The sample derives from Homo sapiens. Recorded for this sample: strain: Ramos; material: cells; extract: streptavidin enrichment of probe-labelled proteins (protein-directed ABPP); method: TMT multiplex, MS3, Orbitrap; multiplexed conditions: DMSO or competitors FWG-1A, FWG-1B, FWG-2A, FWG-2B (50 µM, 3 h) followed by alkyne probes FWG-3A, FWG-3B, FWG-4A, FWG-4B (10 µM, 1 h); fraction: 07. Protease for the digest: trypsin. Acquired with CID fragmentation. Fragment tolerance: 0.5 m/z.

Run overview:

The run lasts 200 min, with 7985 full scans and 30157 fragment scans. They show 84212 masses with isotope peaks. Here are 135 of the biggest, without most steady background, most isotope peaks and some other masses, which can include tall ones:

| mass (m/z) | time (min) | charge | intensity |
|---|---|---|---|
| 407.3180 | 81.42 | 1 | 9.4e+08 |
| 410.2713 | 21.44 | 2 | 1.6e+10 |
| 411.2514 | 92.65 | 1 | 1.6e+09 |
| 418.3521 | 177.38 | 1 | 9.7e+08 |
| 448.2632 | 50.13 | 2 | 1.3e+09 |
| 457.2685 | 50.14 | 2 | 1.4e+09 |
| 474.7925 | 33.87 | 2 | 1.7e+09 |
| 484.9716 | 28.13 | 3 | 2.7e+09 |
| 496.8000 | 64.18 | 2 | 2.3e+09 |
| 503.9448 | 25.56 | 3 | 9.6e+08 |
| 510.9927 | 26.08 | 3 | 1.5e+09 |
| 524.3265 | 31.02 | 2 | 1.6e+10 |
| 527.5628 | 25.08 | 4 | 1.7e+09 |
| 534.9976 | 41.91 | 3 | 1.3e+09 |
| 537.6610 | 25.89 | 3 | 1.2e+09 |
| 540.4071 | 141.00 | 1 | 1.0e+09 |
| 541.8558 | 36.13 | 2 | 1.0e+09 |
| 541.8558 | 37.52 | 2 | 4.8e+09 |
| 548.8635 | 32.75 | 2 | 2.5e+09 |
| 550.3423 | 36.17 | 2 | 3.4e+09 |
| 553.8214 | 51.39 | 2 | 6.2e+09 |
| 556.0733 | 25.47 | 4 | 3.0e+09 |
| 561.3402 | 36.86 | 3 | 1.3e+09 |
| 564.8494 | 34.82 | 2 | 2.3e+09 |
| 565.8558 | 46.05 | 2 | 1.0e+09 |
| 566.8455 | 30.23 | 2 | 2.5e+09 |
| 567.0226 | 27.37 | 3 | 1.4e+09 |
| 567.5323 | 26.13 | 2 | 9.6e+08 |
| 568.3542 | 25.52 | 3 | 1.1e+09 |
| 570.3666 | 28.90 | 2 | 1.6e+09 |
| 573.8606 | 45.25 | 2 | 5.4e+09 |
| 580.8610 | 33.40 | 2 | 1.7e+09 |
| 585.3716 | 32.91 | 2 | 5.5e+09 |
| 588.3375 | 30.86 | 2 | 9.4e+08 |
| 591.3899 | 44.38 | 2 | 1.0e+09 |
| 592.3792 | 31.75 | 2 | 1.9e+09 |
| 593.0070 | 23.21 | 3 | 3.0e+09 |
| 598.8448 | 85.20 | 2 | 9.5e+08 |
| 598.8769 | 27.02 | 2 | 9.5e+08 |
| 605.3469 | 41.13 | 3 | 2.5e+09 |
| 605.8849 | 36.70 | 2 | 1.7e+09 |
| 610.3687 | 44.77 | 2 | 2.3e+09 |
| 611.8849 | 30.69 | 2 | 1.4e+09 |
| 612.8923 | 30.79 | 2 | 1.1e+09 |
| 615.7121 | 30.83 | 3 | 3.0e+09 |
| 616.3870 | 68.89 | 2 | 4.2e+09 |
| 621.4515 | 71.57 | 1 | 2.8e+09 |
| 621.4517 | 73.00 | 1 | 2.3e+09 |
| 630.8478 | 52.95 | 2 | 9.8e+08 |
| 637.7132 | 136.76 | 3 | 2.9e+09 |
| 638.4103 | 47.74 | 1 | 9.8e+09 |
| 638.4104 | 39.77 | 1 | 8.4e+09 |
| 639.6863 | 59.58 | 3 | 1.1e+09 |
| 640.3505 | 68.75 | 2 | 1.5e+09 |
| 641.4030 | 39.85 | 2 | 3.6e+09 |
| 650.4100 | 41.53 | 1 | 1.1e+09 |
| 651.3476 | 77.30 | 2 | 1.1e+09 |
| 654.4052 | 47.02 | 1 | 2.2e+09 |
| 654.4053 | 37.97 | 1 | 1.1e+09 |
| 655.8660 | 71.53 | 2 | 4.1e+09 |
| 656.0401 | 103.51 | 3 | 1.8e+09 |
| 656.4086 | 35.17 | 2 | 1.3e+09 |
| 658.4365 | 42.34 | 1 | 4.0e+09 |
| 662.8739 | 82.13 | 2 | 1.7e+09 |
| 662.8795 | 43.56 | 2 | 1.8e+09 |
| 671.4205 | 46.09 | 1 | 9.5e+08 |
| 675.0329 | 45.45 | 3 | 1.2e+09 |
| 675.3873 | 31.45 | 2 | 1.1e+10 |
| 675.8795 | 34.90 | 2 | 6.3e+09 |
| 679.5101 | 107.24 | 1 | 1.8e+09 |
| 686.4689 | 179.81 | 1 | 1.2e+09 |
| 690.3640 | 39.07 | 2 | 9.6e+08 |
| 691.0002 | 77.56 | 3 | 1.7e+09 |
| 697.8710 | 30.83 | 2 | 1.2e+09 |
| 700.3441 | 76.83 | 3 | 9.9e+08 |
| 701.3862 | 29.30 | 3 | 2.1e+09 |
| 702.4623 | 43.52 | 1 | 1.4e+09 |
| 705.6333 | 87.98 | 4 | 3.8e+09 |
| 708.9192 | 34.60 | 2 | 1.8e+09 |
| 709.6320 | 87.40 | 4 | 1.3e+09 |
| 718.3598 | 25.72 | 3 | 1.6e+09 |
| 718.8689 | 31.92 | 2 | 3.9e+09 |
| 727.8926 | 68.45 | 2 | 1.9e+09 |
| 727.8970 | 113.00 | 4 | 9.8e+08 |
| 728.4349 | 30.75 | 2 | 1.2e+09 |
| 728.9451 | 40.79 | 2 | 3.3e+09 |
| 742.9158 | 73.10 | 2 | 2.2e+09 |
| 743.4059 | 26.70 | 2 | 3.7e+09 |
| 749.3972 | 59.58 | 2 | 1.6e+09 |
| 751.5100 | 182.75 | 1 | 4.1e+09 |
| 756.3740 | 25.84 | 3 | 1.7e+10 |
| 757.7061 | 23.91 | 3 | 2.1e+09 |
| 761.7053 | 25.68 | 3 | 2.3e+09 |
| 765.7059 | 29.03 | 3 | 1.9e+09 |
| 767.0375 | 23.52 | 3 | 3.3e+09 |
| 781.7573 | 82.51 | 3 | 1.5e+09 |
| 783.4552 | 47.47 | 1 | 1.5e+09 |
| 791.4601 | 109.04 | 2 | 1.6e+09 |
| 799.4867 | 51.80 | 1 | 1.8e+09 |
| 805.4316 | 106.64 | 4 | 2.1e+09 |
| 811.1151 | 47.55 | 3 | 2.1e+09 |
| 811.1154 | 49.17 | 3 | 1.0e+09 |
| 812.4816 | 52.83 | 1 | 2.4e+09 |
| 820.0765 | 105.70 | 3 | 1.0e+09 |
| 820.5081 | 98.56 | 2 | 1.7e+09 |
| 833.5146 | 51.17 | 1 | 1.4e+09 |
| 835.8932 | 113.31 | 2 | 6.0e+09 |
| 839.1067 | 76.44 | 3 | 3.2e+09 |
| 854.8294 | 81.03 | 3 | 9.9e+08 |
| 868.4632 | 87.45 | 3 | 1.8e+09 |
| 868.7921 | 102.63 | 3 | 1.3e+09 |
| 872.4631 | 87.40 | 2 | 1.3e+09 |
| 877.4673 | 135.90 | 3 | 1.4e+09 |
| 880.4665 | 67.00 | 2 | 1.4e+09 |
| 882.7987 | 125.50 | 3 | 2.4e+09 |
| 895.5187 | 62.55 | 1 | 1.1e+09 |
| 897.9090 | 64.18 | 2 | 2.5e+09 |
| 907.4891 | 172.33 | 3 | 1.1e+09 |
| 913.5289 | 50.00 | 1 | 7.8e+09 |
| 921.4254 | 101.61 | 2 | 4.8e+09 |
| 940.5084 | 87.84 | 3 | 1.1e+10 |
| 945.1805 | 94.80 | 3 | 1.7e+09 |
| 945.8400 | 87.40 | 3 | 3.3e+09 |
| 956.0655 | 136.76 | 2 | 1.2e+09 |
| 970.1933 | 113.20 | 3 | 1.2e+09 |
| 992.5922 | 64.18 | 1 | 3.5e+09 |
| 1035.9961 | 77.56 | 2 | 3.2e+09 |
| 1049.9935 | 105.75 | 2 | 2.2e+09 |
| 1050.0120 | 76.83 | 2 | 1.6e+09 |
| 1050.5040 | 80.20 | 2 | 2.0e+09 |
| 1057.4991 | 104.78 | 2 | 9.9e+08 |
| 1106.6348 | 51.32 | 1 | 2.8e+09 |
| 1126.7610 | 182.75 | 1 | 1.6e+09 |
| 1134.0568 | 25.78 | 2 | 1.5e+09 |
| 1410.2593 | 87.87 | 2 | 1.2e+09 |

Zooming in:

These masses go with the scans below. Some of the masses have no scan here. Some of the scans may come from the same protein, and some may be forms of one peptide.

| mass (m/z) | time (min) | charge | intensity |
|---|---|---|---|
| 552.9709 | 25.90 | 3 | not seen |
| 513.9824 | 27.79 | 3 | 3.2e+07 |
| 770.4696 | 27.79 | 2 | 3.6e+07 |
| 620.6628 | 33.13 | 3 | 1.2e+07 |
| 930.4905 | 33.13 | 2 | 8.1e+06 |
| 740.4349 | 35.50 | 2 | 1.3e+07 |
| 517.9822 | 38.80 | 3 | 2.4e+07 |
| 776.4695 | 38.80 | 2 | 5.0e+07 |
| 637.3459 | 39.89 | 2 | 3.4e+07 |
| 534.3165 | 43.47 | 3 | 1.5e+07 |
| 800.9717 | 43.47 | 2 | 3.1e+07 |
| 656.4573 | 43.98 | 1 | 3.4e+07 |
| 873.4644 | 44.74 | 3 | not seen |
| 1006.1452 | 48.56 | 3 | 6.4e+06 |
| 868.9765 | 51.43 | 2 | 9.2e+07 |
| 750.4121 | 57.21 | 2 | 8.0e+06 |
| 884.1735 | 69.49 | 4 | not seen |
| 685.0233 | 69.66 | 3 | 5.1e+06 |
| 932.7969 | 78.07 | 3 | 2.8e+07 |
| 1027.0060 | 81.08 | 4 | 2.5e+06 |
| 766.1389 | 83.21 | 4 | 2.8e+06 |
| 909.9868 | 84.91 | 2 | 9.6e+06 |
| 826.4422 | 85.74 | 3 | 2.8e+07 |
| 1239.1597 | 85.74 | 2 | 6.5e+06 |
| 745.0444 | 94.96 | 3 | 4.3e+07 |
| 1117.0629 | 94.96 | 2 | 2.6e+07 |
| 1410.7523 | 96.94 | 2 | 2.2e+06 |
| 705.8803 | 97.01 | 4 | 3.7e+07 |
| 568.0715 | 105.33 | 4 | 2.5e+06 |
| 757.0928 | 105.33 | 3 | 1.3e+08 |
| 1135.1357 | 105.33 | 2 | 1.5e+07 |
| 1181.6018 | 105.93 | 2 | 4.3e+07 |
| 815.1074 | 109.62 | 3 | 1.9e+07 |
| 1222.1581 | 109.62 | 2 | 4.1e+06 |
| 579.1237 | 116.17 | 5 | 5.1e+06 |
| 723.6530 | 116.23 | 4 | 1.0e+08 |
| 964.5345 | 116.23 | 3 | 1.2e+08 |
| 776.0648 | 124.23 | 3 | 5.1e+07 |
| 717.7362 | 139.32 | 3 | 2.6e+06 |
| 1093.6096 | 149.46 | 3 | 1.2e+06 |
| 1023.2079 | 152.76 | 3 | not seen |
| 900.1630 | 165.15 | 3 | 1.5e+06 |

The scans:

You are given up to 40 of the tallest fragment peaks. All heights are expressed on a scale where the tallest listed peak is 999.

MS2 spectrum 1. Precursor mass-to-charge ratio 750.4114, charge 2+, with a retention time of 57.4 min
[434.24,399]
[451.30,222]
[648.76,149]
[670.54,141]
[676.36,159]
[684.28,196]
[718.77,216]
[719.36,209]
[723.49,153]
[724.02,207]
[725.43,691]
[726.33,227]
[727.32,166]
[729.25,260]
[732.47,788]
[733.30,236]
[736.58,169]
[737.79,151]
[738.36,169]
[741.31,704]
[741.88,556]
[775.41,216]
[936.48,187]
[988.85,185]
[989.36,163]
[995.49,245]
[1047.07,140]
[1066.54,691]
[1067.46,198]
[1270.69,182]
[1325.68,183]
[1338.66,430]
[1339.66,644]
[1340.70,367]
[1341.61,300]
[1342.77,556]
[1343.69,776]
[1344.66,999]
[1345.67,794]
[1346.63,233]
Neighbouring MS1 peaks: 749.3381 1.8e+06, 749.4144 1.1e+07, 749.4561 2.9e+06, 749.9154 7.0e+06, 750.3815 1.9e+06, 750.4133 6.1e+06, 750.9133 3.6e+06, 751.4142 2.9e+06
Fragment assignments: 775.41 y6, 995.49 y8, 1066.54 y9, 434.24 b1, 725.43 b4, 936.48 b6, 1325.68 b9, 741.31 p-H2O^2, 726.33 b4 iso1, 1067.46 y9 iso1
Putative peptide: (tmtpro)-EAGYPNYLIR
Match probability: 0.99
Source protein: Mis18-binding protein 1 (MIS18BP1, Q6P0N0)

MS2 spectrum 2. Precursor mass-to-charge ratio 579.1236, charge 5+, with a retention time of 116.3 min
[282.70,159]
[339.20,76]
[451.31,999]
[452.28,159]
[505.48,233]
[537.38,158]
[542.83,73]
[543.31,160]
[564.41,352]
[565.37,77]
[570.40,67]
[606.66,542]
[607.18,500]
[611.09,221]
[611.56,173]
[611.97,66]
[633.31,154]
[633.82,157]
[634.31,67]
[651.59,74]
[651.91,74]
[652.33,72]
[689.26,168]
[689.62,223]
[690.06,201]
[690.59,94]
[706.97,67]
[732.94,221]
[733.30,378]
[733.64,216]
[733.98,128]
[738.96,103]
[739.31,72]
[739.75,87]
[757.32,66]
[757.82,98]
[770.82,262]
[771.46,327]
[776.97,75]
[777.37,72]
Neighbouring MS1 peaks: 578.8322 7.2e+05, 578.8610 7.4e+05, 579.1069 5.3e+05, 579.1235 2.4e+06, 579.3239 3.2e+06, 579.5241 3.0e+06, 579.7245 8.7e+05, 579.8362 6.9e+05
Fragment assignments: 451.31 y1, 564.41 y2, 282.70 y2^2, 339.20 y3^2, 690.06 y9^2, 706.97 b10^2, 757.82 b11^2, 452.28 y1 iso1, 565.37 y2 iso1
Putative peptide: (tmtpro)-IITHPNFNGNTLDNDIMLIK(tmtpro)
Match probability: 0.90
Source protein: Trypsin (P00761, Sus scrofa), a common contaminant

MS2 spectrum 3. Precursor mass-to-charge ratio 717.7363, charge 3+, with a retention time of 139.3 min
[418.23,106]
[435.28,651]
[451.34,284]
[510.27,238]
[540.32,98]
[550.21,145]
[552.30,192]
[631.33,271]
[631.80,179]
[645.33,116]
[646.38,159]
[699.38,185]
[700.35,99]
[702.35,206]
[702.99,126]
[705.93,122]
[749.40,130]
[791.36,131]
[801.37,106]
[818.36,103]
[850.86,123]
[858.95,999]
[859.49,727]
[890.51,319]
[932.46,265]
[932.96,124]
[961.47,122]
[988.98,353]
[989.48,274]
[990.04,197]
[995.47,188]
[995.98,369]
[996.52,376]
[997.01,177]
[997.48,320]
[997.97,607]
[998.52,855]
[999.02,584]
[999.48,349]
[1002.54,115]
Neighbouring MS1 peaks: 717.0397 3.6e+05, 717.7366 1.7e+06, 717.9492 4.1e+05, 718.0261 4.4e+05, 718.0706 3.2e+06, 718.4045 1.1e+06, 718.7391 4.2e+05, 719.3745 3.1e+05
Fragment assignments: 435.28 y3, 550.21 y4, 510.27 y8^2, 631.33 y10^2, 890.51 b5, 801.37 b11^2, 858.95 b12^2, 932.46 b13^2, 988.98 b14^2, 818.36 y6-NH3
Putative peptide: (tmtpro)-LELTELEAIREDFLR
Match probability: 0.99
Source protein: TBC1 domain family member 2B (TBC1D2B, Q9UPU7)

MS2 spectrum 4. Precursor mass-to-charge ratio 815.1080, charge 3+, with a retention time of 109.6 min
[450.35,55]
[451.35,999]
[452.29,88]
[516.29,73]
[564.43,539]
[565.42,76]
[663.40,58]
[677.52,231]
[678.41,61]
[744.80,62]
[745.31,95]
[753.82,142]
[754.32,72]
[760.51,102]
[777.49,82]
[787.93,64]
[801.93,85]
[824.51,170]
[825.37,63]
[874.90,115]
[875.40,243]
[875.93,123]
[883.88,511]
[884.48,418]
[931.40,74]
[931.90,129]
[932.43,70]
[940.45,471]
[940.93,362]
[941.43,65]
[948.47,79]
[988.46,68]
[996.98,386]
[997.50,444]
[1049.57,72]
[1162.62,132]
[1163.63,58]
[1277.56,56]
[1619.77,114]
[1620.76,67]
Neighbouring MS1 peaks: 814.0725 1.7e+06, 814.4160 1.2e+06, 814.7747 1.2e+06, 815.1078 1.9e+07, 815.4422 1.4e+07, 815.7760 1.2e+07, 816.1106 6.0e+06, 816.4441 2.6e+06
Fragment assignments: 451.35 y1, 564.43 y2, 677.52 y3, 824.51 y4, 516.29 b2, 663.40 b3, 777.49 b4, 948.47 b6, 1049.57 b7, 1162.62 b8, 1277.56 b9, 753.82 b11^2, 1619.77 b12, 883.88 b13^2, 940.45 b14^2, 997.50 b15^2, 760.51 b4-NH3, 744.80 b11-H2O^2, 874.90 b13-H2O^2, 931.90 b14-H2O^2 or b14-NH3^2, 452.29 y1 iso1, 565.42 y2 iso1, 678.41 y3 iso1, 825.37 y4 iso1, 1163.63 b8 iso1, 1620.76 b12 iso1
Putative peptide: (tmtpro)-PNFNGNTLDNDIM(ox)LIK(tmtpro)
Match probability: 0.99
Source protein: Trypsin (P00761, Sus scrofa), a common contaminant

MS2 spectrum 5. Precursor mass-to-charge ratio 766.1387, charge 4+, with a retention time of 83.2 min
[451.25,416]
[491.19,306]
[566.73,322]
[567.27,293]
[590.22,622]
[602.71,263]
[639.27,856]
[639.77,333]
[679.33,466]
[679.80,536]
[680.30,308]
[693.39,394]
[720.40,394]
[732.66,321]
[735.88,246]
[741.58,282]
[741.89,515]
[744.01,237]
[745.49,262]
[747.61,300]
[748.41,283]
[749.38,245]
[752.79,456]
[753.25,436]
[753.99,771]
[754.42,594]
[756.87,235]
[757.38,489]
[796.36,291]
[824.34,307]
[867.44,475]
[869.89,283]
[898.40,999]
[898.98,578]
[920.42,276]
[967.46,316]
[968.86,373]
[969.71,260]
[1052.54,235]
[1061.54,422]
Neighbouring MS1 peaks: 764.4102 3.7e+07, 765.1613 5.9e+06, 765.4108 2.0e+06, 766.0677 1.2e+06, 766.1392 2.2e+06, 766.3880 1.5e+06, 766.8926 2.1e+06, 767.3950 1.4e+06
Fragment assignments: 796.36 y12^2, 869.89 y13^2, 898.40 y14^2, 732.66 y19^3, 720.40 b4, 867.44 b5, 1052.54 b8, 735.88 b12^2, 741.89 p-H3PO4^4
Putative peptide: (tmtpro)-QSSIFGGADVGFSGGIPS(ph)PDK(tmtpro)GHR
Match probability: 0.70
Source protein: UV radiation resistance-associated gene protein (UVRAG, Q9P2Y5), if the peptide is right

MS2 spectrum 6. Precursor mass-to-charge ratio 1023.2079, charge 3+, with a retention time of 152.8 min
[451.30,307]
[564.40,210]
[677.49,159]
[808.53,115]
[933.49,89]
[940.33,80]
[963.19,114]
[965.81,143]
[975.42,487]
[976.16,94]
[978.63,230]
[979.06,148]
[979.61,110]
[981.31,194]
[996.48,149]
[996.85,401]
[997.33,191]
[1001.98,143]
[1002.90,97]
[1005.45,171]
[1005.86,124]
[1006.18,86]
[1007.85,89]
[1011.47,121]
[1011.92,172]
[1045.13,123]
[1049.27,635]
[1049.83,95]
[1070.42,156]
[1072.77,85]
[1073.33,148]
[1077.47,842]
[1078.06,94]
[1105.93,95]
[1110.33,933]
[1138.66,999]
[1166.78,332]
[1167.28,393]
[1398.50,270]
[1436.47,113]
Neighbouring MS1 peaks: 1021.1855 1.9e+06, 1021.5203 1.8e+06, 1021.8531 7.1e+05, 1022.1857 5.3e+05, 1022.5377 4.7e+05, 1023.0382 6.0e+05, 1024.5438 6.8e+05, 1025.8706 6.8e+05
Fragment assignments: no ion series assigned
Putative peptide: unidentified

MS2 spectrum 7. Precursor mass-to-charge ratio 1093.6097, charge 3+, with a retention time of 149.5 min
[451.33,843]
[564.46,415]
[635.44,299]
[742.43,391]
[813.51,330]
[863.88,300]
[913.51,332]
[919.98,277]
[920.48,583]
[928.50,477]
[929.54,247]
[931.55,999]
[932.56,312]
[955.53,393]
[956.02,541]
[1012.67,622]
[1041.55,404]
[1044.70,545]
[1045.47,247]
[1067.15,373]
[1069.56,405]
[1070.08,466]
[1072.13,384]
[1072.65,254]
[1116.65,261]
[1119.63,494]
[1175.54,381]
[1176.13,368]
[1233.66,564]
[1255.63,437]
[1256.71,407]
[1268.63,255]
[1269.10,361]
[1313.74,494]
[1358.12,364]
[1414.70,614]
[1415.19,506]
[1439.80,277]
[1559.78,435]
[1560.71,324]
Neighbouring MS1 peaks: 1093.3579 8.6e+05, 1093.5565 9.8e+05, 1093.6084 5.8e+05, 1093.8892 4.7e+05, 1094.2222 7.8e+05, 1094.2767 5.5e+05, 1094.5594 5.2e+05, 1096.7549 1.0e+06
Fragment assignments: 451.33 y1, 742.43 y3, 813.51 y4, 928.50 y5, 1041.55 y6, 1255.63 y8, 1439.80 y10, 863.88 b9^2, 920.48 b10^2, 956.02 b11^2, 1070.08 b13^2, 1175.54 b15^2, 1233.66 b16^2, 1269.10 b17^2, 1414.70 b19^2, 929.54 y5 iso1, 1256.71 y8 iso1
Putative peptide: (tmtpro)-M(ox)K(tmtpro)ELEENLNIAIDVIDAYQK(tmtpro) via the M+1 peak
Match probability: 0.65
Alternative assignments: (tmtpro)-M(ox)K(tmtpro)ELEEN(deam)LNIAIDVIDAYQK(tmtpro) [0.20]; (tmtpro)-M(ox)K(tmtpro)ELEENLN(deam)IAIDVIDAYQK(tmtpro) [0.15]
Deamidation and a 13C precursor both add about 1 Da.
Source protein: Ataxin-10 (ATXN10, Q9UBB4)

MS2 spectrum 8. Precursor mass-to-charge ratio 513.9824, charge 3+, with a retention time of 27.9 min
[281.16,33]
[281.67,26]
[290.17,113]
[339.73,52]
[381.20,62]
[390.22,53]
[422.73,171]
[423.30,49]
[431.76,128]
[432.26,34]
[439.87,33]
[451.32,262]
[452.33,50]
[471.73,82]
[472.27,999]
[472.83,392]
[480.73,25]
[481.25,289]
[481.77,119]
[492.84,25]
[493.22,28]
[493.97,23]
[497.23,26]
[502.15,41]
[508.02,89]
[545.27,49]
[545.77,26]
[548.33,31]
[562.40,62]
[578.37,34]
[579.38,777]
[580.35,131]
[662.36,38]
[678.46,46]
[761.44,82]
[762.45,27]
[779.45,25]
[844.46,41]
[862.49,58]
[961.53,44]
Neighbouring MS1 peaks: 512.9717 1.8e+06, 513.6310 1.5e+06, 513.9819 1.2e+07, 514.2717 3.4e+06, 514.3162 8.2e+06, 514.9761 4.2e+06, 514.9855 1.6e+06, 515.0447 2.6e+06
Fragment assignments: 451.32 y1, 579.38 y2, 290.17 y2^2, 678.46 y3, 339.73 y3^2, 779.45 y4, 390.22 y4^2, 439.87 y5^2, 662.36 b3, 761.44 b4, 862.49 b5, 431.76 b5^2, 961.53 b6, 481.25 b6^2, 562.40 y2-NH3, 844.46 b5-H2O, 422.73 b5-H2O^2, 472.27 b6-H2O^2, 508.02 p-H2O^3, 452.33 y1 iso1, 580.35 y2 iso1
Putative peptide: (tmtpro)-QTQVTVQK(tmtpro)
Match probability: 0.99
Source protein: UV radiation resistance-associated gene protein (UVRAG, Q9P2Y5)

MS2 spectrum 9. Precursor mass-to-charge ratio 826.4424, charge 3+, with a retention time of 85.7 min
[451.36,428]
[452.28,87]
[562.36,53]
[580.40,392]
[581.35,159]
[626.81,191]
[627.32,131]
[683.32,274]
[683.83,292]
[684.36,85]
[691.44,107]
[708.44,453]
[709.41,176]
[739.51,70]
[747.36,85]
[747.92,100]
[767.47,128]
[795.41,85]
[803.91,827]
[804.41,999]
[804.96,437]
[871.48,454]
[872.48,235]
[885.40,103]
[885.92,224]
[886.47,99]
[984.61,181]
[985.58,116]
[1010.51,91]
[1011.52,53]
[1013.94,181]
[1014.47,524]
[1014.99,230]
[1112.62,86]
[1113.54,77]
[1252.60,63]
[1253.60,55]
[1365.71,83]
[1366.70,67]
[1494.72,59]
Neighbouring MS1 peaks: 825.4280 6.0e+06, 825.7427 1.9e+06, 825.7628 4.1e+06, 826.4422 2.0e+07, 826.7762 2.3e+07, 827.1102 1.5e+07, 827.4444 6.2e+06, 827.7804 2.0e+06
Fragment assignments: 451.36 y1, 580.40 y2, 708.44 y3, 871.48 y4, 984.61 y5, 1112.62 y6, 767.47 b4, 1010.51 b6, 1252.60 b8, 626.81 b8^2, 1365.71 b9, 683.83 b9^2, 747.36 b10^2, 804.41 b11^2, 885.92 b12^2, 1014.47 b14^2, 562.36 y2-H2O, 691.44 y3-NH3, 739.51 a4, 795.41 b11-H2O^2 or b11-NH3^2, 452.28 y1 iso1, 709.41 y3 iso1, 872.48 y4 iso1, 985.58 y5 iso1, 1011.52 b6 iso1, 1253.60 b8 iso1, 1366.70 b9 iso1
Putative peptide: (tmtpro)-EFSVNENQLQLYQEK(tmtpro)
Match probability: 0.99
Source protein: 1-phosphatidylinositol 4,5-bisphosphate phosphodiesterase gamma-2 (PLCG2, P16885)

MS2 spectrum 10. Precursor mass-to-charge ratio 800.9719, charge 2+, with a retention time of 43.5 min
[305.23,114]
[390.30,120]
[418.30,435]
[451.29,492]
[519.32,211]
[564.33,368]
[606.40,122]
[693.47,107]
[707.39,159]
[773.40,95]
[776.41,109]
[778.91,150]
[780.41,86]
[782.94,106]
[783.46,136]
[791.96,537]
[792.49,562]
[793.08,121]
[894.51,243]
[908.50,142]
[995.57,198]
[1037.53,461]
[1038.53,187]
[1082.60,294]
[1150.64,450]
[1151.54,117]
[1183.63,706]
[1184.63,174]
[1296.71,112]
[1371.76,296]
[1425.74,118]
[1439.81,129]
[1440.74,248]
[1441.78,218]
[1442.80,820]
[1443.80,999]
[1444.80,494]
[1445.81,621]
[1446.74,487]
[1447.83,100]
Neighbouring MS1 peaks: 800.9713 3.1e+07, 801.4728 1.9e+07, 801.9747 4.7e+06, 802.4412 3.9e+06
Fragment assignments: 451.29 y1, 564.33 y2, 693.47 y3, 894.51 y5, 995.57 y6, 1082.60 y7, 1183.63 y8, 418.30 b1, 519.32 b2, 606.40 b3, 707.39 b4, 908.50 b6, 1037.53 b7, 1150.64 b8, 776.41 b5-H2O, 390.30 a1, 791.96 p-H2O^2, 1038.53 b7 iso1, 1151.54 b8 iso1, 1184.63 y8 iso1
Putative peptide: (tmtpro)-LTSTSNELK(tmtpro)
Match probability: 0.99
Source protein: UV radiation resistance-associated gene protein (UVRAG, Q9P2Y5)

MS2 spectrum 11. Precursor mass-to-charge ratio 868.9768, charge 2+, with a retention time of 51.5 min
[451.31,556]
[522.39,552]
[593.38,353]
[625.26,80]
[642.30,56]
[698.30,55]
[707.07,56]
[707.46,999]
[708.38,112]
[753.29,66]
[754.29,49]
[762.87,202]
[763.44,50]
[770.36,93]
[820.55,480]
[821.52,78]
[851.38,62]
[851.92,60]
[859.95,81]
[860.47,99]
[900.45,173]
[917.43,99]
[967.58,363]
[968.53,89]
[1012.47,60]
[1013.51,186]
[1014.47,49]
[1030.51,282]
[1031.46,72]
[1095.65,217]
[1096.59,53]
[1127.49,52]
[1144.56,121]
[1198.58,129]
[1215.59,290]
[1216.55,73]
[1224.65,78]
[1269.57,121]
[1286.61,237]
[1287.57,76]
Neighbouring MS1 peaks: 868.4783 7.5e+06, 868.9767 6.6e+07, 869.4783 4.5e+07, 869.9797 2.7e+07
Fragment assignments: 451.31 y1, 522.39 y2, 593.38 y3, 707.46 y4, 820.55 y5, 967.58 y6, 1095.65 y7, 1224.65 y8, 698.30 y10^2, 762.87 y11^2, 642.30 b6, 770.36 b7, 917.43 b8, 1030.51 b9, 1144.56 b10, 1215.59 b11, 1286.61 b12, 625.26 b6-NH3, 753.29 b7-NH3, 900.45 b8-NH3, 1012.47 b9-H2O, 1013.51 b9-NH3, 1127.49 b10-NH3, 1198.58 b11-NH3, 1269.57 b12-NH3, 859.95 p-H2O^2, 708.38 y4 iso1, 821.52 y5 iso1, 968.53 y6 iso1, 1014.47 b9-NH3 iso1, 1031.46 b9 iso1, 1096.59 y7 iso1, 1216.55 b11 iso1, 1287.57 b12 iso1
Putative peptide: VLEGNEQFINAAK(tmtpro)
Match probability: 0.99
Source protein: Trypsin (P00761, Sus scrofa) (or a close relative), a common contaminant

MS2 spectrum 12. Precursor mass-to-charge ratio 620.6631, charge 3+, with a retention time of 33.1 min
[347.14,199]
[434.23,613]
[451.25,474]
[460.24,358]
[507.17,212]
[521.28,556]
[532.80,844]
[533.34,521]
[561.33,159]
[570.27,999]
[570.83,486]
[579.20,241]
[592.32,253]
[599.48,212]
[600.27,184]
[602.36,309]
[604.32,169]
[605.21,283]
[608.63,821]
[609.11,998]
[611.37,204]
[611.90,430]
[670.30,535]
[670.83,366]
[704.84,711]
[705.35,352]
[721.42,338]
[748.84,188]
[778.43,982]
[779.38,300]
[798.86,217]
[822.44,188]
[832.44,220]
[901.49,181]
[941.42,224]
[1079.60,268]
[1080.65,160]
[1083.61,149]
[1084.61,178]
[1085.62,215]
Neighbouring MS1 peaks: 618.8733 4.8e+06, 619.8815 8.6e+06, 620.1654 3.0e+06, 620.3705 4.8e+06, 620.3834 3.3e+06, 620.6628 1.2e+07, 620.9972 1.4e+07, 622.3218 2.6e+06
Fragment assignments: 347.14 y3, 434.23 y4, 521.28 y5, 721.42 y7, 778.43 y8, 941.42 y9, 579.20 y11^2, 832.44 b5, 570.27 b8^2, 670.30 b10^2, 604.32 y6-H2O, 901.49 b6-H2O, 532.80 b7-H2O^2, 561.33 b8-H2O^2, 704.84 b11-H2O^2, 798.86 b13-H2O^2, 779.38 y8 iso1
Putative peptide: (tmtpro)-QLSAQSYGVTSSTAR
Match probability: 0.99
Source protein: Nuclear pore complex protein Nup153 (NUP153, P49790)

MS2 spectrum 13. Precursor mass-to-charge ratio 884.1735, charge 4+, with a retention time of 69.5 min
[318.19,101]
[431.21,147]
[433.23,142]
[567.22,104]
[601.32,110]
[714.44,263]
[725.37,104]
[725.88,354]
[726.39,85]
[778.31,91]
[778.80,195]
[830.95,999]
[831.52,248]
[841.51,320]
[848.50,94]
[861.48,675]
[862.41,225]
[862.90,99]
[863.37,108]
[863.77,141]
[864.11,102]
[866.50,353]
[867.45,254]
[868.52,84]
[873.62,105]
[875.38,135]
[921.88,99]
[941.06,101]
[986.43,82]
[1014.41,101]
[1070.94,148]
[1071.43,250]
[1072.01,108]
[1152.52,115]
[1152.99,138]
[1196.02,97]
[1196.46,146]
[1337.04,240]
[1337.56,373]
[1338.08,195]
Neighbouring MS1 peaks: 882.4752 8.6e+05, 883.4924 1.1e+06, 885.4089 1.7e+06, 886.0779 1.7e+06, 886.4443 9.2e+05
Fragment assignments: 864.11 y12^2, 921.88 y13^2, 986.43 y14^2, 1071.43 y16^2, 1152.99 y17^2, 1196.46 y18^2, 1337.56 y21^2, 941.06 y22^3, 433.23 b1, 601.32 b3, 714.44 b4, 861.48 b5, 725.88 b11^2, 862.41 b5 iso1
Putative peptide: (tmtpro)-QPAIM(ox)PGQSYGLEDGSC(cam)SYK(tmtpro)DFSESR
Match probability: 0.90
Source protein: Heterogeneous nuclear ribonucleoprotein L (HNRNPL, P14866)

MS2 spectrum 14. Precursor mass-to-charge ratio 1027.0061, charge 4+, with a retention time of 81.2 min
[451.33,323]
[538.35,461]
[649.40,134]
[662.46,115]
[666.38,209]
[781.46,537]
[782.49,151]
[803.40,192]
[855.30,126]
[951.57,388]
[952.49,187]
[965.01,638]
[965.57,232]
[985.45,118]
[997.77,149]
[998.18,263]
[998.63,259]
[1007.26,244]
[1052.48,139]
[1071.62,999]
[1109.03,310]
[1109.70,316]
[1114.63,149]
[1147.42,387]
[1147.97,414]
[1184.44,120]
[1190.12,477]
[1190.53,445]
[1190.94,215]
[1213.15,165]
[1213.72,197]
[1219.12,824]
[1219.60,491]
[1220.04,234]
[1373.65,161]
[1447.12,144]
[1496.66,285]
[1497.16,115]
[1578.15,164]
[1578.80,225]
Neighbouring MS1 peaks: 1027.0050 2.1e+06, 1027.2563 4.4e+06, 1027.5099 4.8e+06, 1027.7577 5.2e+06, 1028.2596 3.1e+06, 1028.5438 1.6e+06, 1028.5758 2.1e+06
Fragment assignments: 451.33 y1, 538.35 y2, 666.38 y3, 781.46 y4, 951.57 y6, 1114.63 y7, 1213.72 y8, 803.40 b7, 855.30 b16^2, 965.01 b18^2, 1373.65 b26^2, 1447.12 b27^2, 1496.66 b28^2, 998.18 b28^3, 1578.15 b29^2, 1052.48 b29^3, 1071.62 b30^3, 649.40 y3-NH3, 1147.42 y29^3 or b32^3, 1190.12 b33^3 or y19-H2O^2, 782.49 y4 iso1, 952.49 y6 iso1
Putative peptide: YGPQYGHPPPPPPPPEYGPHADSPVLM(ox)VYGLDQSK(tmtpro)
Match probability: 0.85
Source protein: Heterogeneous nuclear ribonucleoprotein L (HNRNPL, P14866)

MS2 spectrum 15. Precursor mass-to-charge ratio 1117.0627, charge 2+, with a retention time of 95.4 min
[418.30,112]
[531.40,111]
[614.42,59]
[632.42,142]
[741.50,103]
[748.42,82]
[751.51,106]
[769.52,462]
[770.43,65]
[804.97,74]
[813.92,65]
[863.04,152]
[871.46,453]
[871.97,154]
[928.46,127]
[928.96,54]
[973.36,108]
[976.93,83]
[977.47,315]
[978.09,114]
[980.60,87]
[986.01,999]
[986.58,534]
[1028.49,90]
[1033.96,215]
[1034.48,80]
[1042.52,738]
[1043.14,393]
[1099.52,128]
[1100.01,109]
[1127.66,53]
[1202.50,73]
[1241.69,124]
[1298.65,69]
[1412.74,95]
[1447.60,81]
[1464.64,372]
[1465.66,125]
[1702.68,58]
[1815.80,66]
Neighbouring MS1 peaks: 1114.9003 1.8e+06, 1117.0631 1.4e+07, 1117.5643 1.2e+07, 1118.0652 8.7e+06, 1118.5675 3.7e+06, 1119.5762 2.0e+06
Fragment assignments: 1464.64 y13, 1702.68 y15, 1815.80 y16, 418.30 b1, 531.40 b2, 632.42 b3, 769.52 b4, 980.60 b6, 1127.66 b7, 1241.69 b8, 1298.65 b9, 1412.74 b10, 813.92 b12^2, 871.46 b13^2, 928.46 b14^2, 986.01 b15^2, 1042.52 b16^2, 1447.60 y13-NH3, 614.42 b3-H2O, 751.51 b4-H2O, 748.42 b11-H2O^2, 804.97 b12-H2O^2, 741.50 a4, 1099.52 a7, 770.43 b4 iso1, 1465.66 y13 iso1
Putative peptide: (tmtpro)-IITHPNFNGNTLDNDIM
Match probability: 0.99
Source protein: Trypsin (P00761, Sus scrofa), a common contaminant

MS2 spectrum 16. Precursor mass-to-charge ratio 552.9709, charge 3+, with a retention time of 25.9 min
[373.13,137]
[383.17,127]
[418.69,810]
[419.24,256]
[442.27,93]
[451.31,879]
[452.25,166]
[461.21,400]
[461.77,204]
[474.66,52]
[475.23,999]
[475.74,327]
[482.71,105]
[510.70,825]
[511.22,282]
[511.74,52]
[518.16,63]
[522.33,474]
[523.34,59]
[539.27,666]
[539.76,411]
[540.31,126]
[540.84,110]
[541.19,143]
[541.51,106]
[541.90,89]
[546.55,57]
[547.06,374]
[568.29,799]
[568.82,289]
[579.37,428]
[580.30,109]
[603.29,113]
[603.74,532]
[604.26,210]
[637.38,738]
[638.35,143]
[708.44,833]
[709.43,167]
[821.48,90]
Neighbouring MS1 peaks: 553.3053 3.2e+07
Fragment assignments: 451.31 y1, 522.33 y2, 637.38 y3, 708.44 y4, 821.48 y5, 442.27 b1, 383.17 b3^2, 418.69 b4^2, 475.23 b5^2, 510.70 b6^2, 568.29 b7^2, 603.74 b8^2, 547.06 p-H2O^3, 452.25 y1 iso1, 523.34 y2 iso1, 638.35 y3 iso1, 709.43 y4 iso1
Putative peptide: (tmtpro)-HYC(cam)AIADAK(tmtpro)
Match probability: 0.99
Source protein: 1-phosphatidylinositol 4,5-bisphosphate phosphodiesterase gamma-2 (PLCG2, P16885)

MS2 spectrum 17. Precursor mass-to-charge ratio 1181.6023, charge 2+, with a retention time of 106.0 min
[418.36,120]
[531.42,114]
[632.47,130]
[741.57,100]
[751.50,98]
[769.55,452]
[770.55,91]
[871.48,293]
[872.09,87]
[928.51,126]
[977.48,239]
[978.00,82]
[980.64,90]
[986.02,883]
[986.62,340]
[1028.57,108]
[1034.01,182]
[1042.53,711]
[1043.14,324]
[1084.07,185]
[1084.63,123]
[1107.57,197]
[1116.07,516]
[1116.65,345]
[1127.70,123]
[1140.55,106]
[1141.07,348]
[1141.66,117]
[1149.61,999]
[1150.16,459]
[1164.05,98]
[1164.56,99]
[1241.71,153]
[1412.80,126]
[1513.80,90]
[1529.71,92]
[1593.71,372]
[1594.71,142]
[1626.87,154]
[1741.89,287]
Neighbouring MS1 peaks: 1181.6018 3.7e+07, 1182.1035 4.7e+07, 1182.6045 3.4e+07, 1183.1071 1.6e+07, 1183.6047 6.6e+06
Compared with scan 15, this peptide measures about 129.08 Da heavier. The peaks in common include scan 15's b6, b7, b8, b10, b13^2, b14^2, b15^2 and b16^2. Moved by the same mass: that scan's y13 to 1593.71 (y14 here).
Fragment assignments: 1593.71 y14, 418.36 b1, 531.42 b2, 632.47 b3, 769.55 b4, 980.64 b6, 1127.70 b7, 1241.71 b8, 1412.80 b10, 1513.80 b11, 1626.87 b12, 1741.89 b13, 871.48 b13^2, 928.51 b14^2, 986.02 b15^2, 1042.53 b16^2, 1116.07 b17^2, 751.50 b4-H2O, 741.57 a4, 770.55 b4 iso1, 1594.71 y14 iso1
Putative peptide: (tmtpro)-IITHPNFNGNTLDNDIM(ox)L
Match probability: 0.99
Source protein: Trypsin (P00761, Sus scrofa), a common contaminant

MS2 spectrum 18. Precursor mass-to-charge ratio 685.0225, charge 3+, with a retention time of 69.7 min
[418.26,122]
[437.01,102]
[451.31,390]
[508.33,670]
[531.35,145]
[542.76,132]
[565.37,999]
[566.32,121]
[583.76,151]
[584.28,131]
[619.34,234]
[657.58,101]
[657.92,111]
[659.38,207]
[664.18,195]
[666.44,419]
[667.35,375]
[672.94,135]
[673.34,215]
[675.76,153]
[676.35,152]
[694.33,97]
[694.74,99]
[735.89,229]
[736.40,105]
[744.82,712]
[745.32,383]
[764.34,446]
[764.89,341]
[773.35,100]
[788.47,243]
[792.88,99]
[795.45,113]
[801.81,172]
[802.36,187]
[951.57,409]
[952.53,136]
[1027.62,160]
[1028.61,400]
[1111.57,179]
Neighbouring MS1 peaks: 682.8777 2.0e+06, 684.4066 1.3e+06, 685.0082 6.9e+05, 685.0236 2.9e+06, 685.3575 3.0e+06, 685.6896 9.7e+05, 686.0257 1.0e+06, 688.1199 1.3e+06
Fragment assignments: 451.31 y1, 508.33 y2, 565.37 y3, 666.44 y4, 795.45 y5, 418.26 b1, 531.35 b2, 659.38 b3, 788.47 b4, 951.57 b5, 1111.57 b6, 694.33 b8^2, 744.82 b9^2, 773.35 b10^2, 802.36 b11^2, 542.76 y7-H2O^2, 735.89 b9-H2O^2, 764.34 b10-H2O^2, 792.88 b11-H2O^2, 566.32 y3 iso1, 952.53 b5 iso1
Putative peptide: (tmtpro)-LLQEYC(cam)M(ox)ETGGK(tmtpro)
Match probability: 0.99
Source protein: 1-phosphatidylinositol 4,5-bisphosphate phosphodiesterase gamma-2 (PLCG2, P16885)

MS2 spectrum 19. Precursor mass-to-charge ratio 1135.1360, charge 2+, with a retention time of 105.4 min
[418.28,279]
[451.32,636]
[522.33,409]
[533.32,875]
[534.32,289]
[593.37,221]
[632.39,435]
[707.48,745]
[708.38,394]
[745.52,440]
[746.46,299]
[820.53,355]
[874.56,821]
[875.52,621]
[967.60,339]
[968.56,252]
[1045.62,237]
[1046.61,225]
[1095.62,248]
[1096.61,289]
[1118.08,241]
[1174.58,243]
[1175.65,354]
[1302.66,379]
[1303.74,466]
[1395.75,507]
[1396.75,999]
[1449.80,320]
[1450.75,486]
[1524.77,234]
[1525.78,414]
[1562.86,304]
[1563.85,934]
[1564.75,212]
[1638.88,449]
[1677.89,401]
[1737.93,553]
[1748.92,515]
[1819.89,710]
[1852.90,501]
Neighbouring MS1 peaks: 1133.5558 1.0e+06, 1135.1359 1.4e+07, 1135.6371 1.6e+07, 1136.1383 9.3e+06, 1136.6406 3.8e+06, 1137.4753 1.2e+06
Against scan 11, the neutral mass is about 532.32 Da heavier. Shared peaks include that scan's y1, y2, y3, y4, y5, y6 and y7. Moved by the same mass: that scan's b6 to 1174.58 (b8 here), b7 to 1302.66 (b9 here), b8 to 1449.80 (b10 here), b9 to 1562.86 (b11 here).
Fragment assignments: 451.32 y1, 522.33 y2, 593.37 y3, 707.48 y4, 820.53 y5, 967.60 y6, 1095.62 y7, 1395.75 y10, 1524.77 y11, 418.28 b1, 533.32 b2, 632.39 b3, 745.52 b4, 874.56 b5, 1045.62 b7, 1174.58 b8, 1302.66 b9, 1449.80 b10, 1562.86 b11, 534.32 b2 iso1, 708.38 y4 iso1, 968.56 y6 iso1
Putative peptide: (tmtpro)-IDVLEGNEQFINAAK(tmtpro)
Match probability: 0.99
Source protein: Trypsin (P00761, Sus scrofa), a common contaminant

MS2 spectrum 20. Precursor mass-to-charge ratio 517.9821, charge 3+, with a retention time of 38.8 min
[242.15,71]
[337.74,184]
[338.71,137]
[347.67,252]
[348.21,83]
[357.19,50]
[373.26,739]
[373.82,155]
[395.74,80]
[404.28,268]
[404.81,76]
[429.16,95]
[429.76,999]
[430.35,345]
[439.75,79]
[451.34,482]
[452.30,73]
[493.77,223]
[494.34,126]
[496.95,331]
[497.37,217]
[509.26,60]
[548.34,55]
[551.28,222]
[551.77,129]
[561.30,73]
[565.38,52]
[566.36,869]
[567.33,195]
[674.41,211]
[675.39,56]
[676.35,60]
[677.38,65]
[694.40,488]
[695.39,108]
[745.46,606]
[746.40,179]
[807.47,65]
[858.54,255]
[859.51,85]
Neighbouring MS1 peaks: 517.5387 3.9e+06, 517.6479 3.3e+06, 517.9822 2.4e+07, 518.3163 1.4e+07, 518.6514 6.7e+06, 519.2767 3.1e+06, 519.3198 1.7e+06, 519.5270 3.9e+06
Fragment assignments: 451.34 y1, 566.36 y2, 694.40 y3, 347.67 y3^2, 807.47 y4, 404.28 y4^2, 439.75 y5^2, 561.30 b2, 674.41 b3, 337.74 b3^2, 745.46 b4, 373.26 b4^2, 858.54 b5, 429.76 b5^2, 493.77 b6^2, 551.28 b7^2, 548.34 y2-H2O, 676.35 y3-H2O, 677.38 y3-NH3, 452.30 y1 iso1, 567.33 y2 iso1, 675.39 b3 iso1, 695.39 y3 iso1, 746.40 b4 iso1, 859.51 b5 iso1
Putative peptide: (tmtpro)-QQIALQDK(tmtpro)
Match probability: 0.99
Source protein: UV radiation resistance-associated gene protein (UVRAG, Q9P2Y5)

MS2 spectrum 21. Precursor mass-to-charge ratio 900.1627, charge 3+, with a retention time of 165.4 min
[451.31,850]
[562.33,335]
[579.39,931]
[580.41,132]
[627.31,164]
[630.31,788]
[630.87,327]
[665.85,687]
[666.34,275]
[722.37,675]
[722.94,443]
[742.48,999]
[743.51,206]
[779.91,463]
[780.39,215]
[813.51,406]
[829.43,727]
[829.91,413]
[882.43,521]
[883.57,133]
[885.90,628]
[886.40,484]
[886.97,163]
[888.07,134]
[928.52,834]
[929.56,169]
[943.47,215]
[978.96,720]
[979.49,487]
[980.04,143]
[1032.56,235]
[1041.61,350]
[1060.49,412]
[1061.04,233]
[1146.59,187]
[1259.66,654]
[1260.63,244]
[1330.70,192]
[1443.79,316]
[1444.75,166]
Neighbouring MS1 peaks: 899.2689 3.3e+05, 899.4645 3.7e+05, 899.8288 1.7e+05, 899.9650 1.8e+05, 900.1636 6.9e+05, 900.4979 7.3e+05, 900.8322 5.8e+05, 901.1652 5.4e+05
Fragment assignments: 451.31 y1, 579.39 y2, 742.48 y3, 813.51 y4, 928.52 y5, 1041.61 y6, 1032.56 b6, 1146.59 b7, 1259.66 b8, 1330.70 b9, 665.85 b9^2, 1443.79 b10, 722.37 b10^2, 779.91 b11^2, 829.43 b12^2, 885.90 b13^2, 943.47 b14^2, 978.96 b15^2, 1060.49 b16^2, 580.41 y2 iso1, 743.51 y3 iso1, 929.56 y5 iso1, 1260.63 b8 iso1, 1444.75 b10 iso1
Putative peptide: (tmtpro)-ELEENLNIAIDVIDAYQK(tmtpro)
Match probability: 0.99
Source protein: Ataxin-10 (ATXN10, Q9UBB4)

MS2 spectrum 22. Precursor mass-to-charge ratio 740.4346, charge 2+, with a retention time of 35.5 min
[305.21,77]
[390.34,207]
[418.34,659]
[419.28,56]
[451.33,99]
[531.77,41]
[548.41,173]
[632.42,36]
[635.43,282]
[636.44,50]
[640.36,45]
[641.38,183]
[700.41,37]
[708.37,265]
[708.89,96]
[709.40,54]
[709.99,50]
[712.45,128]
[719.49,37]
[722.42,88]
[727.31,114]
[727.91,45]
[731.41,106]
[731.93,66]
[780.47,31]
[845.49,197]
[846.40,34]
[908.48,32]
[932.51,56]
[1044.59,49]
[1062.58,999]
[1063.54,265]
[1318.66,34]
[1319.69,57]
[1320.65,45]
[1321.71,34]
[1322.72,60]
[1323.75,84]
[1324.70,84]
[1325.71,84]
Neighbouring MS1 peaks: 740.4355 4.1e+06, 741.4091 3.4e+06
Fragment assignments: 451.33 y1, 548.41 y2, 635.43 y3, 908.48 y6, 1062.58 y8, 531.77 y8^2, 418.34 b1, 845.49 b6, 932.51 b7, 1044.59 y8-H2O, 712.45 b5-H2O, 390.34 a1, 731.41 p-H2O^2, 419.28 b1 iso1, 636.44 y3 iso1, 846.40 b6 iso1, 1063.54 y8 iso1
Putative peptide: (tmtpro)-IPGGTDSPK(tmtpro)
Match probability: 0.98
Source protein: AP-4 complex accessory subunit Tepsin (TEPSIN, Q96N21)

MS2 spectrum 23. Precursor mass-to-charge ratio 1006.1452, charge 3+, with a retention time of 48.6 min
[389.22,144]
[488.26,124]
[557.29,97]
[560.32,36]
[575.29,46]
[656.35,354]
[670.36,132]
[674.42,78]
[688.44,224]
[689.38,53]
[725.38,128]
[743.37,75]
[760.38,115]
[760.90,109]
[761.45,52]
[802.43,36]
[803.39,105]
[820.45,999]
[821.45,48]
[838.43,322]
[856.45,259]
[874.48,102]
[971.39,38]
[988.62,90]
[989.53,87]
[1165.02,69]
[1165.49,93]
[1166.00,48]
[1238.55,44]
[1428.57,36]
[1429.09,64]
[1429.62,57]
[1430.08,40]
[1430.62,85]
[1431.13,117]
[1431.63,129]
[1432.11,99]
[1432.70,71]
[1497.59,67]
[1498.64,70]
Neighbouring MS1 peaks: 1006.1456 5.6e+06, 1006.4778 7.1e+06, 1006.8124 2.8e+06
Fragment assignments: 688.44 y6, 803.39 y7, 1238.55 y11, 1497.59 y13, 760.38 b7^2, 1165.49 b14^2, 670.36 y6-H2O, 689.38 y6 iso1, 1498.64 y13 iso1
Putative peptide: (tmtpro)-YFNK(tmtpro)NEDVC(cam)SC(cam)STDTSEVPR
Match probability: 0.60
Source protein: Nuclear pore complex protein Nup153 (NUP153, P49790), if the peptide is right

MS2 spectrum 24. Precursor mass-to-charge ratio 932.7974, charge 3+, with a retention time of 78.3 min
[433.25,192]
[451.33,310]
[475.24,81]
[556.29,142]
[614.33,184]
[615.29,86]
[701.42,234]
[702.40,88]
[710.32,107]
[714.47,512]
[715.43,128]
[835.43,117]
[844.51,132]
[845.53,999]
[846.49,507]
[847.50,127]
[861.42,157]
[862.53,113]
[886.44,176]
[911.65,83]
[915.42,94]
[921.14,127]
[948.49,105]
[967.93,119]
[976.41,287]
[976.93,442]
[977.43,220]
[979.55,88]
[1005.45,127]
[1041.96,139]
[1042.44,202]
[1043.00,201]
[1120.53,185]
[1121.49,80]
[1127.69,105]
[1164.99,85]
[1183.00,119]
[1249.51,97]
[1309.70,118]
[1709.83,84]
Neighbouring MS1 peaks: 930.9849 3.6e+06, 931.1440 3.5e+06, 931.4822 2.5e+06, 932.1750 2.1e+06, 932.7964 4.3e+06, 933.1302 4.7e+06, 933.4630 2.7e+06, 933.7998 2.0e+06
Fragment assignments: 451.33 y1, 614.33 y2, 701.42 y3, 861.42 y4, 948.49 y5, 475.24 y5^2, 1005.45 y6, 1120.53 y7, 1249.51 y8, 710.32 y10^2, 835.43 y12^2, 976.93 y15^2, 1042.44 y16^2, 1183.00 y19^2, 433.25 b1, 714.47 b4, 845.53 b5, 1127.69 b8, 844.51 y4-NH3, 1164.99 b19-H2O^2 or b19-NH3^2, 615.29 y2 iso1, 702.40 y3 iso1, 715.43 b4 iso1, 846.49 b5 iso1, 1121.49 y7 iso1
Putative peptide: (tmtpro)-QPAIMPGQSYGLEDGSC(cam)SYK(tmtpro)
Match probability: 0.99
Source protein: Heterogeneous nuclear ribonucleoprotein L (HNRNPL, P14866)

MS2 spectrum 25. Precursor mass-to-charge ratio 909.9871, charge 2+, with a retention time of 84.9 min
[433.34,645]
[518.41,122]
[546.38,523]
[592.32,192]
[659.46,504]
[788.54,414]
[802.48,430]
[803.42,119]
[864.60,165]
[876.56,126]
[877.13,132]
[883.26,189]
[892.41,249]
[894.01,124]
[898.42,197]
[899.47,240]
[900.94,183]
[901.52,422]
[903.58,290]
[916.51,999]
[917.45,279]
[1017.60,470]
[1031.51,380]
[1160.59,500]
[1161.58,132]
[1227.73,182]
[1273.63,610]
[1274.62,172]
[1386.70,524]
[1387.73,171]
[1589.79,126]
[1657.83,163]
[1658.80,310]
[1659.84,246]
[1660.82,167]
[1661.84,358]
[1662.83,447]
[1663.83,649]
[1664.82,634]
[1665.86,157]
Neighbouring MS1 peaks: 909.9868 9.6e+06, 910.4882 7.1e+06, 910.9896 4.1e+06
Fragment assignments: 592.32 y5, 802.48 y7, 916.51 y8, 1031.51 y9, 1160.59 y10, 1273.63 y11, 1386.70 y12, 433.34 b1, 546.38 b2, 659.46 b3, 788.54 b4, 903.58 b5, 1017.60 b6, 1227.73 b8, 898.42 y8-H2O, 899.47 y8-NH3, 518.41 a2, 900.94 p-H2O^2, 803.42 y7 iso1, 917.45 y8 iso1, 1161.58 y10 iso1, 1274.62 y11 iso1, 1387.73 y12 iso1
Putative peptide: (tmtpro)-QIIEDNPLGSLC(cam)R
Match probability: 0.99
Source protein: 1-phosphatidylinositol 4,5-bisphosphate phosphodiesterase gamma-2 (PLCG2, P16885)

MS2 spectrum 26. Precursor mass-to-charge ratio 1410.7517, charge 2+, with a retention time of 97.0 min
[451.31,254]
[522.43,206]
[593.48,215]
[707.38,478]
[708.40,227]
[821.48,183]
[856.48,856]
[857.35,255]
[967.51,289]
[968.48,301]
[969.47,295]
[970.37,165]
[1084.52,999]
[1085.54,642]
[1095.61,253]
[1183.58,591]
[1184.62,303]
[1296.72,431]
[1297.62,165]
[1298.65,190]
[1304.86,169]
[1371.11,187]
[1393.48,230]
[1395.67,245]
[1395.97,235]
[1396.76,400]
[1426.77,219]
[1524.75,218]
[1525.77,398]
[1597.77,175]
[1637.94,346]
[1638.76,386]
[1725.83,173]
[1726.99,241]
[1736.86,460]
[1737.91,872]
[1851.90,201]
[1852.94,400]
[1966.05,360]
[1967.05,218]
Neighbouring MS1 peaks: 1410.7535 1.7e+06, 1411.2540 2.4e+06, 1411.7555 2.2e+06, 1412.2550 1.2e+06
Relative to scan 19, this peptide measures about 551.23 Da heavier. Shared peaks include scan 19's y1, y2, y3, y4, y6, y7, y10 and y11. Shifted by that mass: that scan's b1 to 969.47 (b6 here), b2 to 1084.52 (b7 here), b3 to 1183.58 (b8 here), b4 to 1296.72 (b9 here), b8 to 1725.83 (b13 here).
Fragment assignments: 451.31 y1, 522.43 y2, 593.48 y3, 707.38 y4, 967.51 y6, 1095.61 y7, 1395.67 y10, 1524.75 y11, 1637.94 y12, 1736.86 y13, 1851.90 y14, 856.48 b5, 969.47 b6, 1084.52 b7, 1183.58 b8, 1296.72 b9, 1725.83 b13, 708.40 y4 iso1, 857.35 b5 iso1, 970.37 b6 iso1, 1085.54 b7 iso1, 1184.62 b8 iso1, 1297.62 b9 iso1, 1638.76 y12 iso1
Putative peptide: (tmtpro)-LGEHN(deam)IDVLEGNEQFINAAK(tmtpro)
Match probability: 0.90
Source protein: Trypsin (P00761, Sus scrofa), a common contaminant

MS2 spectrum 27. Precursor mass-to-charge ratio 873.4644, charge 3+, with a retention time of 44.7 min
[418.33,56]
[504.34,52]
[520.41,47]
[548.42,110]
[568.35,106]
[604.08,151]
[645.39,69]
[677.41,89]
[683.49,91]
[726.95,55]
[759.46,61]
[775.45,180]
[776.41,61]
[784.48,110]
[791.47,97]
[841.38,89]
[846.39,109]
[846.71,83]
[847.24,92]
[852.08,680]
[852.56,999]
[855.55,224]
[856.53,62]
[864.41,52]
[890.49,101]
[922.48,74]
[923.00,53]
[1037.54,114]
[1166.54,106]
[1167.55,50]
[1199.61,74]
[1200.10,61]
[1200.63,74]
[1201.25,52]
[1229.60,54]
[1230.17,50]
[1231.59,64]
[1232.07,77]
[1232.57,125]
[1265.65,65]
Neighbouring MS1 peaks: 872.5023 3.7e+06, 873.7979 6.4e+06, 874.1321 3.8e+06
Fragment assignments: 775.45 y7, 890.49 y8, 1037.54 y9, 1166.54 y10, 1265.65 y11, 504.34 b4^2, 568.35 b5^2, 604.08 b6^2, 677.41 b7^2, 726.95 b8^2, 791.47 b9^2, 922.48 b11^2, 776.41 y7 iso1, 1167.55 y10 iso1
Putative peptide: (tmtpro)-K(tmtpro)NGVQAM(ox)VEFDSVQSAQR
Match probability: 0.99
Source protein: Heterogeneous nuclear ribonucleoprotein L (HNRNPL, P14866)

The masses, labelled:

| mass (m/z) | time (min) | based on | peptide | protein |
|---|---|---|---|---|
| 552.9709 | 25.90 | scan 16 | (tmtpro)-HYC(cam)AIADAK(tmtpro) | PLCG2 |
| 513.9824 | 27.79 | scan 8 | (tmtpro)-QTQVTVQK(tmtpro) | UVRAG |
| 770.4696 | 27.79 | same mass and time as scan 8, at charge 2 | (tmtpro)-QTQVTVQK(tmtpro) | UVRAG |
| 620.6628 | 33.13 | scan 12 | (tmtpro)-QLSAQSYGVTSSTAR | NUP153 |
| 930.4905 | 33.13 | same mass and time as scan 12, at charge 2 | (tmtpro)-QLSAQSYGVTSSTAR | NUP153 |
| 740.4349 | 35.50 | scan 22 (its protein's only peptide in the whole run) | (tmtpro)-IPGGTDSPK(tmtpro) | TEPSIN (rests on one peptide) |
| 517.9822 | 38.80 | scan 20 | (tmtpro)-QQIALQDK(tmtpro) | UVRAG |
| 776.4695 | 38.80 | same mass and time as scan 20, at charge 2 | (tmtpro)-QQIALQDK(tmtpro) | UVRAG |
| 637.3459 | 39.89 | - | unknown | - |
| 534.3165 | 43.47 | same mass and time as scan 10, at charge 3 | (tmtpro)-LTSTSNELK(tmtpro) | UVRAG |
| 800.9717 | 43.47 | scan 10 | (tmtpro)-LTSTSNELK(tmtpro) | UVRAG |
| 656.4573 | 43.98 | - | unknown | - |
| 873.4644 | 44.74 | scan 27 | (tmtpro)-K(tmtpro)NGVQAM(ox)VEFDSVQSAQR | HNRNPL |
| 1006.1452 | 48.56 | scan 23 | (tmtpro)-YFNK(tmtpro)NEDVC(cam)SC(cam)STDTSEVPR (uncertain) | NUP153, if the peptide is right |
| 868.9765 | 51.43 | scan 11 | VLEGNEQFINAAK(tmtpro) | Trypsin (P00761) of Sus scrofa (or a close relative), a contaminant |
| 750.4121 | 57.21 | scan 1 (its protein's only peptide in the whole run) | (tmtpro)-EAGYPNYLIR | MIS18BP1 (rests on one peptide) |
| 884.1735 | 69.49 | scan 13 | (tmtpro)-QPAIM(ox)PGQSYGLEDGSC(cam)SYK(tmtpro)DFSESR | HNRNPL |
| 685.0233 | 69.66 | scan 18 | (tmtpro)-LLQEYC(cam)M(ox)ETGGK(tmtpro) | PLCG2 |
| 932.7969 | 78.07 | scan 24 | (tmtpro)-QPAIMPGQSYGLEDGSC(cam)SYK(tmtpro) | HNRNPL |
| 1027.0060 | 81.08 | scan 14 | YGPQYGHPPPPPPPPEYGPHADSPVLM(ox)VYGLDQSK(tmtpro) | HNRNPL |
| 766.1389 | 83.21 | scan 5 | (tmtpro)-QSSIFGGADVGFSGGIPS(ph)PDK(tmtpro)GHR (uncertain) | UVRAG, if the peptide is right |
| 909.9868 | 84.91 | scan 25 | (tmtpro)-QIIEDNPLGSLC(cam)R | PLCG2 |
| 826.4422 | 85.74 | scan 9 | (tmtpro)-EFSVNENQLQLYQEK(tmtpro) | PLCG2 |
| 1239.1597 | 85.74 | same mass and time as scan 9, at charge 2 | (tmtpro)-EFSVNENQLQLYQEK(tmtpro) | PLCG2 |
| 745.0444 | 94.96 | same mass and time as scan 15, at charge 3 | (tmtpro)-IITHPNFNGNTLDNDIM | Trypsin (P00761) of Sus scrofa, a contaminant |
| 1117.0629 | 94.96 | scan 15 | (tmtpro)-IITHPNFNGNTLDNDIM | Trypsin (P00761) of Sus scrofa, a contaminant |
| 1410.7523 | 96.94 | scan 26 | (tmtpro)-LGEHN(deam)IDVLEGNEQFINAAK(tmtpro) | Trypsin (P00761) of Sus scrofa, a contaminant |
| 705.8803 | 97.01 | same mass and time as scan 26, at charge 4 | (tmtpro)-LGEHN(deam)IDVLEGNEQFINAAK(tmtpro) | Trypsin (P00761) of Sus scrofa, a contaminant |
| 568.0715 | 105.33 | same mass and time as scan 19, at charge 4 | (tmtpro)-IDVLEGNEQFINAAK(tmtpro) | Trypsin (P00761) of Sus scrofa, a contaminant |
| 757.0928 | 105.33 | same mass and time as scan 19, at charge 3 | (tmtpro)-IDVLEGNEQFINAAK(tmtpro) | Trypsin (P00761) of Sus scrofa, a contaminant |
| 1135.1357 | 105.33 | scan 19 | (tmtpro)-IDVLEGNEQFINAAK(tmtpro) | Trypsin (P00761) of Sus scrofa, a contaminant |
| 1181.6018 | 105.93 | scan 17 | (tmtpro)-IITHPNFNGNTLDNDIM(ox)L | Trypsin (P00761) of Sus scrofa, a contaminant |
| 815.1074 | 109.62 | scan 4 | (tmtpro)-PNFNGNTLDNDIM(ox)LIK(tmtpro) | Trypsin (P00761) of Sus scrofa, a contaminant |
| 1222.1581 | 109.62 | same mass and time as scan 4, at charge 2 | (tmtpro)-PNFNGNTLDNDIM(ox)LIK(tmtpro) | Trypsin (P00761) of Sus scrofa, a contaminant |
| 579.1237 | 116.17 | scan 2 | (tmtpro)-IITHPNFNGNTLDNDIMLIK(tmtpro) | Trypsin (P00761) of Sus scrofa, a contaminant |
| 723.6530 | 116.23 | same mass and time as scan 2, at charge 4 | (tmtpro)-IITHPNFNGNTLDNDIMLIK(tmtpro) | Trypsin (P00761) of Sus scrofa, a contaminant |
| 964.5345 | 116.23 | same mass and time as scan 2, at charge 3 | (tmtpro)-IITHPNFNGNTLDNDIMLIK(tmtpro) | Trypsin (P00761) of Sus scrofa, a contaminant |
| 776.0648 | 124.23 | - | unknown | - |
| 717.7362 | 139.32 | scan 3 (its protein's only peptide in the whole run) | (tmtpro)-LELTELEAIREDFLR | TBC1D2B (rests on one peptide) |
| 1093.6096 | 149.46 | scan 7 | (tmtpro)-M(ox)K(tmtpro)ELEENLNIAIDVIDAYQK(tmtpro) via the M+1 peak (uncertain) | ATXN10 |
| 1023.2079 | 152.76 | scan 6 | unknown | - |
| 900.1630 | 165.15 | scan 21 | (tmtpro)-ELEENLNIAIDVIDAYQK(tmtpro) | ATXN10 |

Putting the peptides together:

- Scans 2, 4, 11, 15, 17, 19 and 26: 7 peptides of Trypsin (P00761, Sus scrofa), a common contaminant. These scans cover residues 58-97 of its 231 residues. 1 of the peptides could also come from a close relative.
- Scans 7 and 21: 2 peptides of Ataxin-10 (ATXN10, Q9UBB4). These scans cover residues 190-209 of its 475 residues.
- Scans 8, 10 and 20: 3 peptides of UV radiation resistance-associated gene protein (UVRAG, Q9P2Y5). These scans cover residues 208-215, 226-234 and 268-275 of its 699 residues. Scan 5 may belong here too.
- Scans 9, 16, 18 and 25: 4 peptides of 1-phosphatidylinositol 4,5-bisphosphate phosphodiesterase gamma-2 (PLCG2, P16885). These scans cover residues 494-502, 546-557, 838-850 and 1234-1248 of its 1265 residues.
- Scans 13, 14, 24 and 27: 4 peptides of Heterogeneous nuclear ribonucleoprotein L (HNRNPL, P14866). These scans cover residues 229-246, 359-393 and 456-481 of its 589 residues.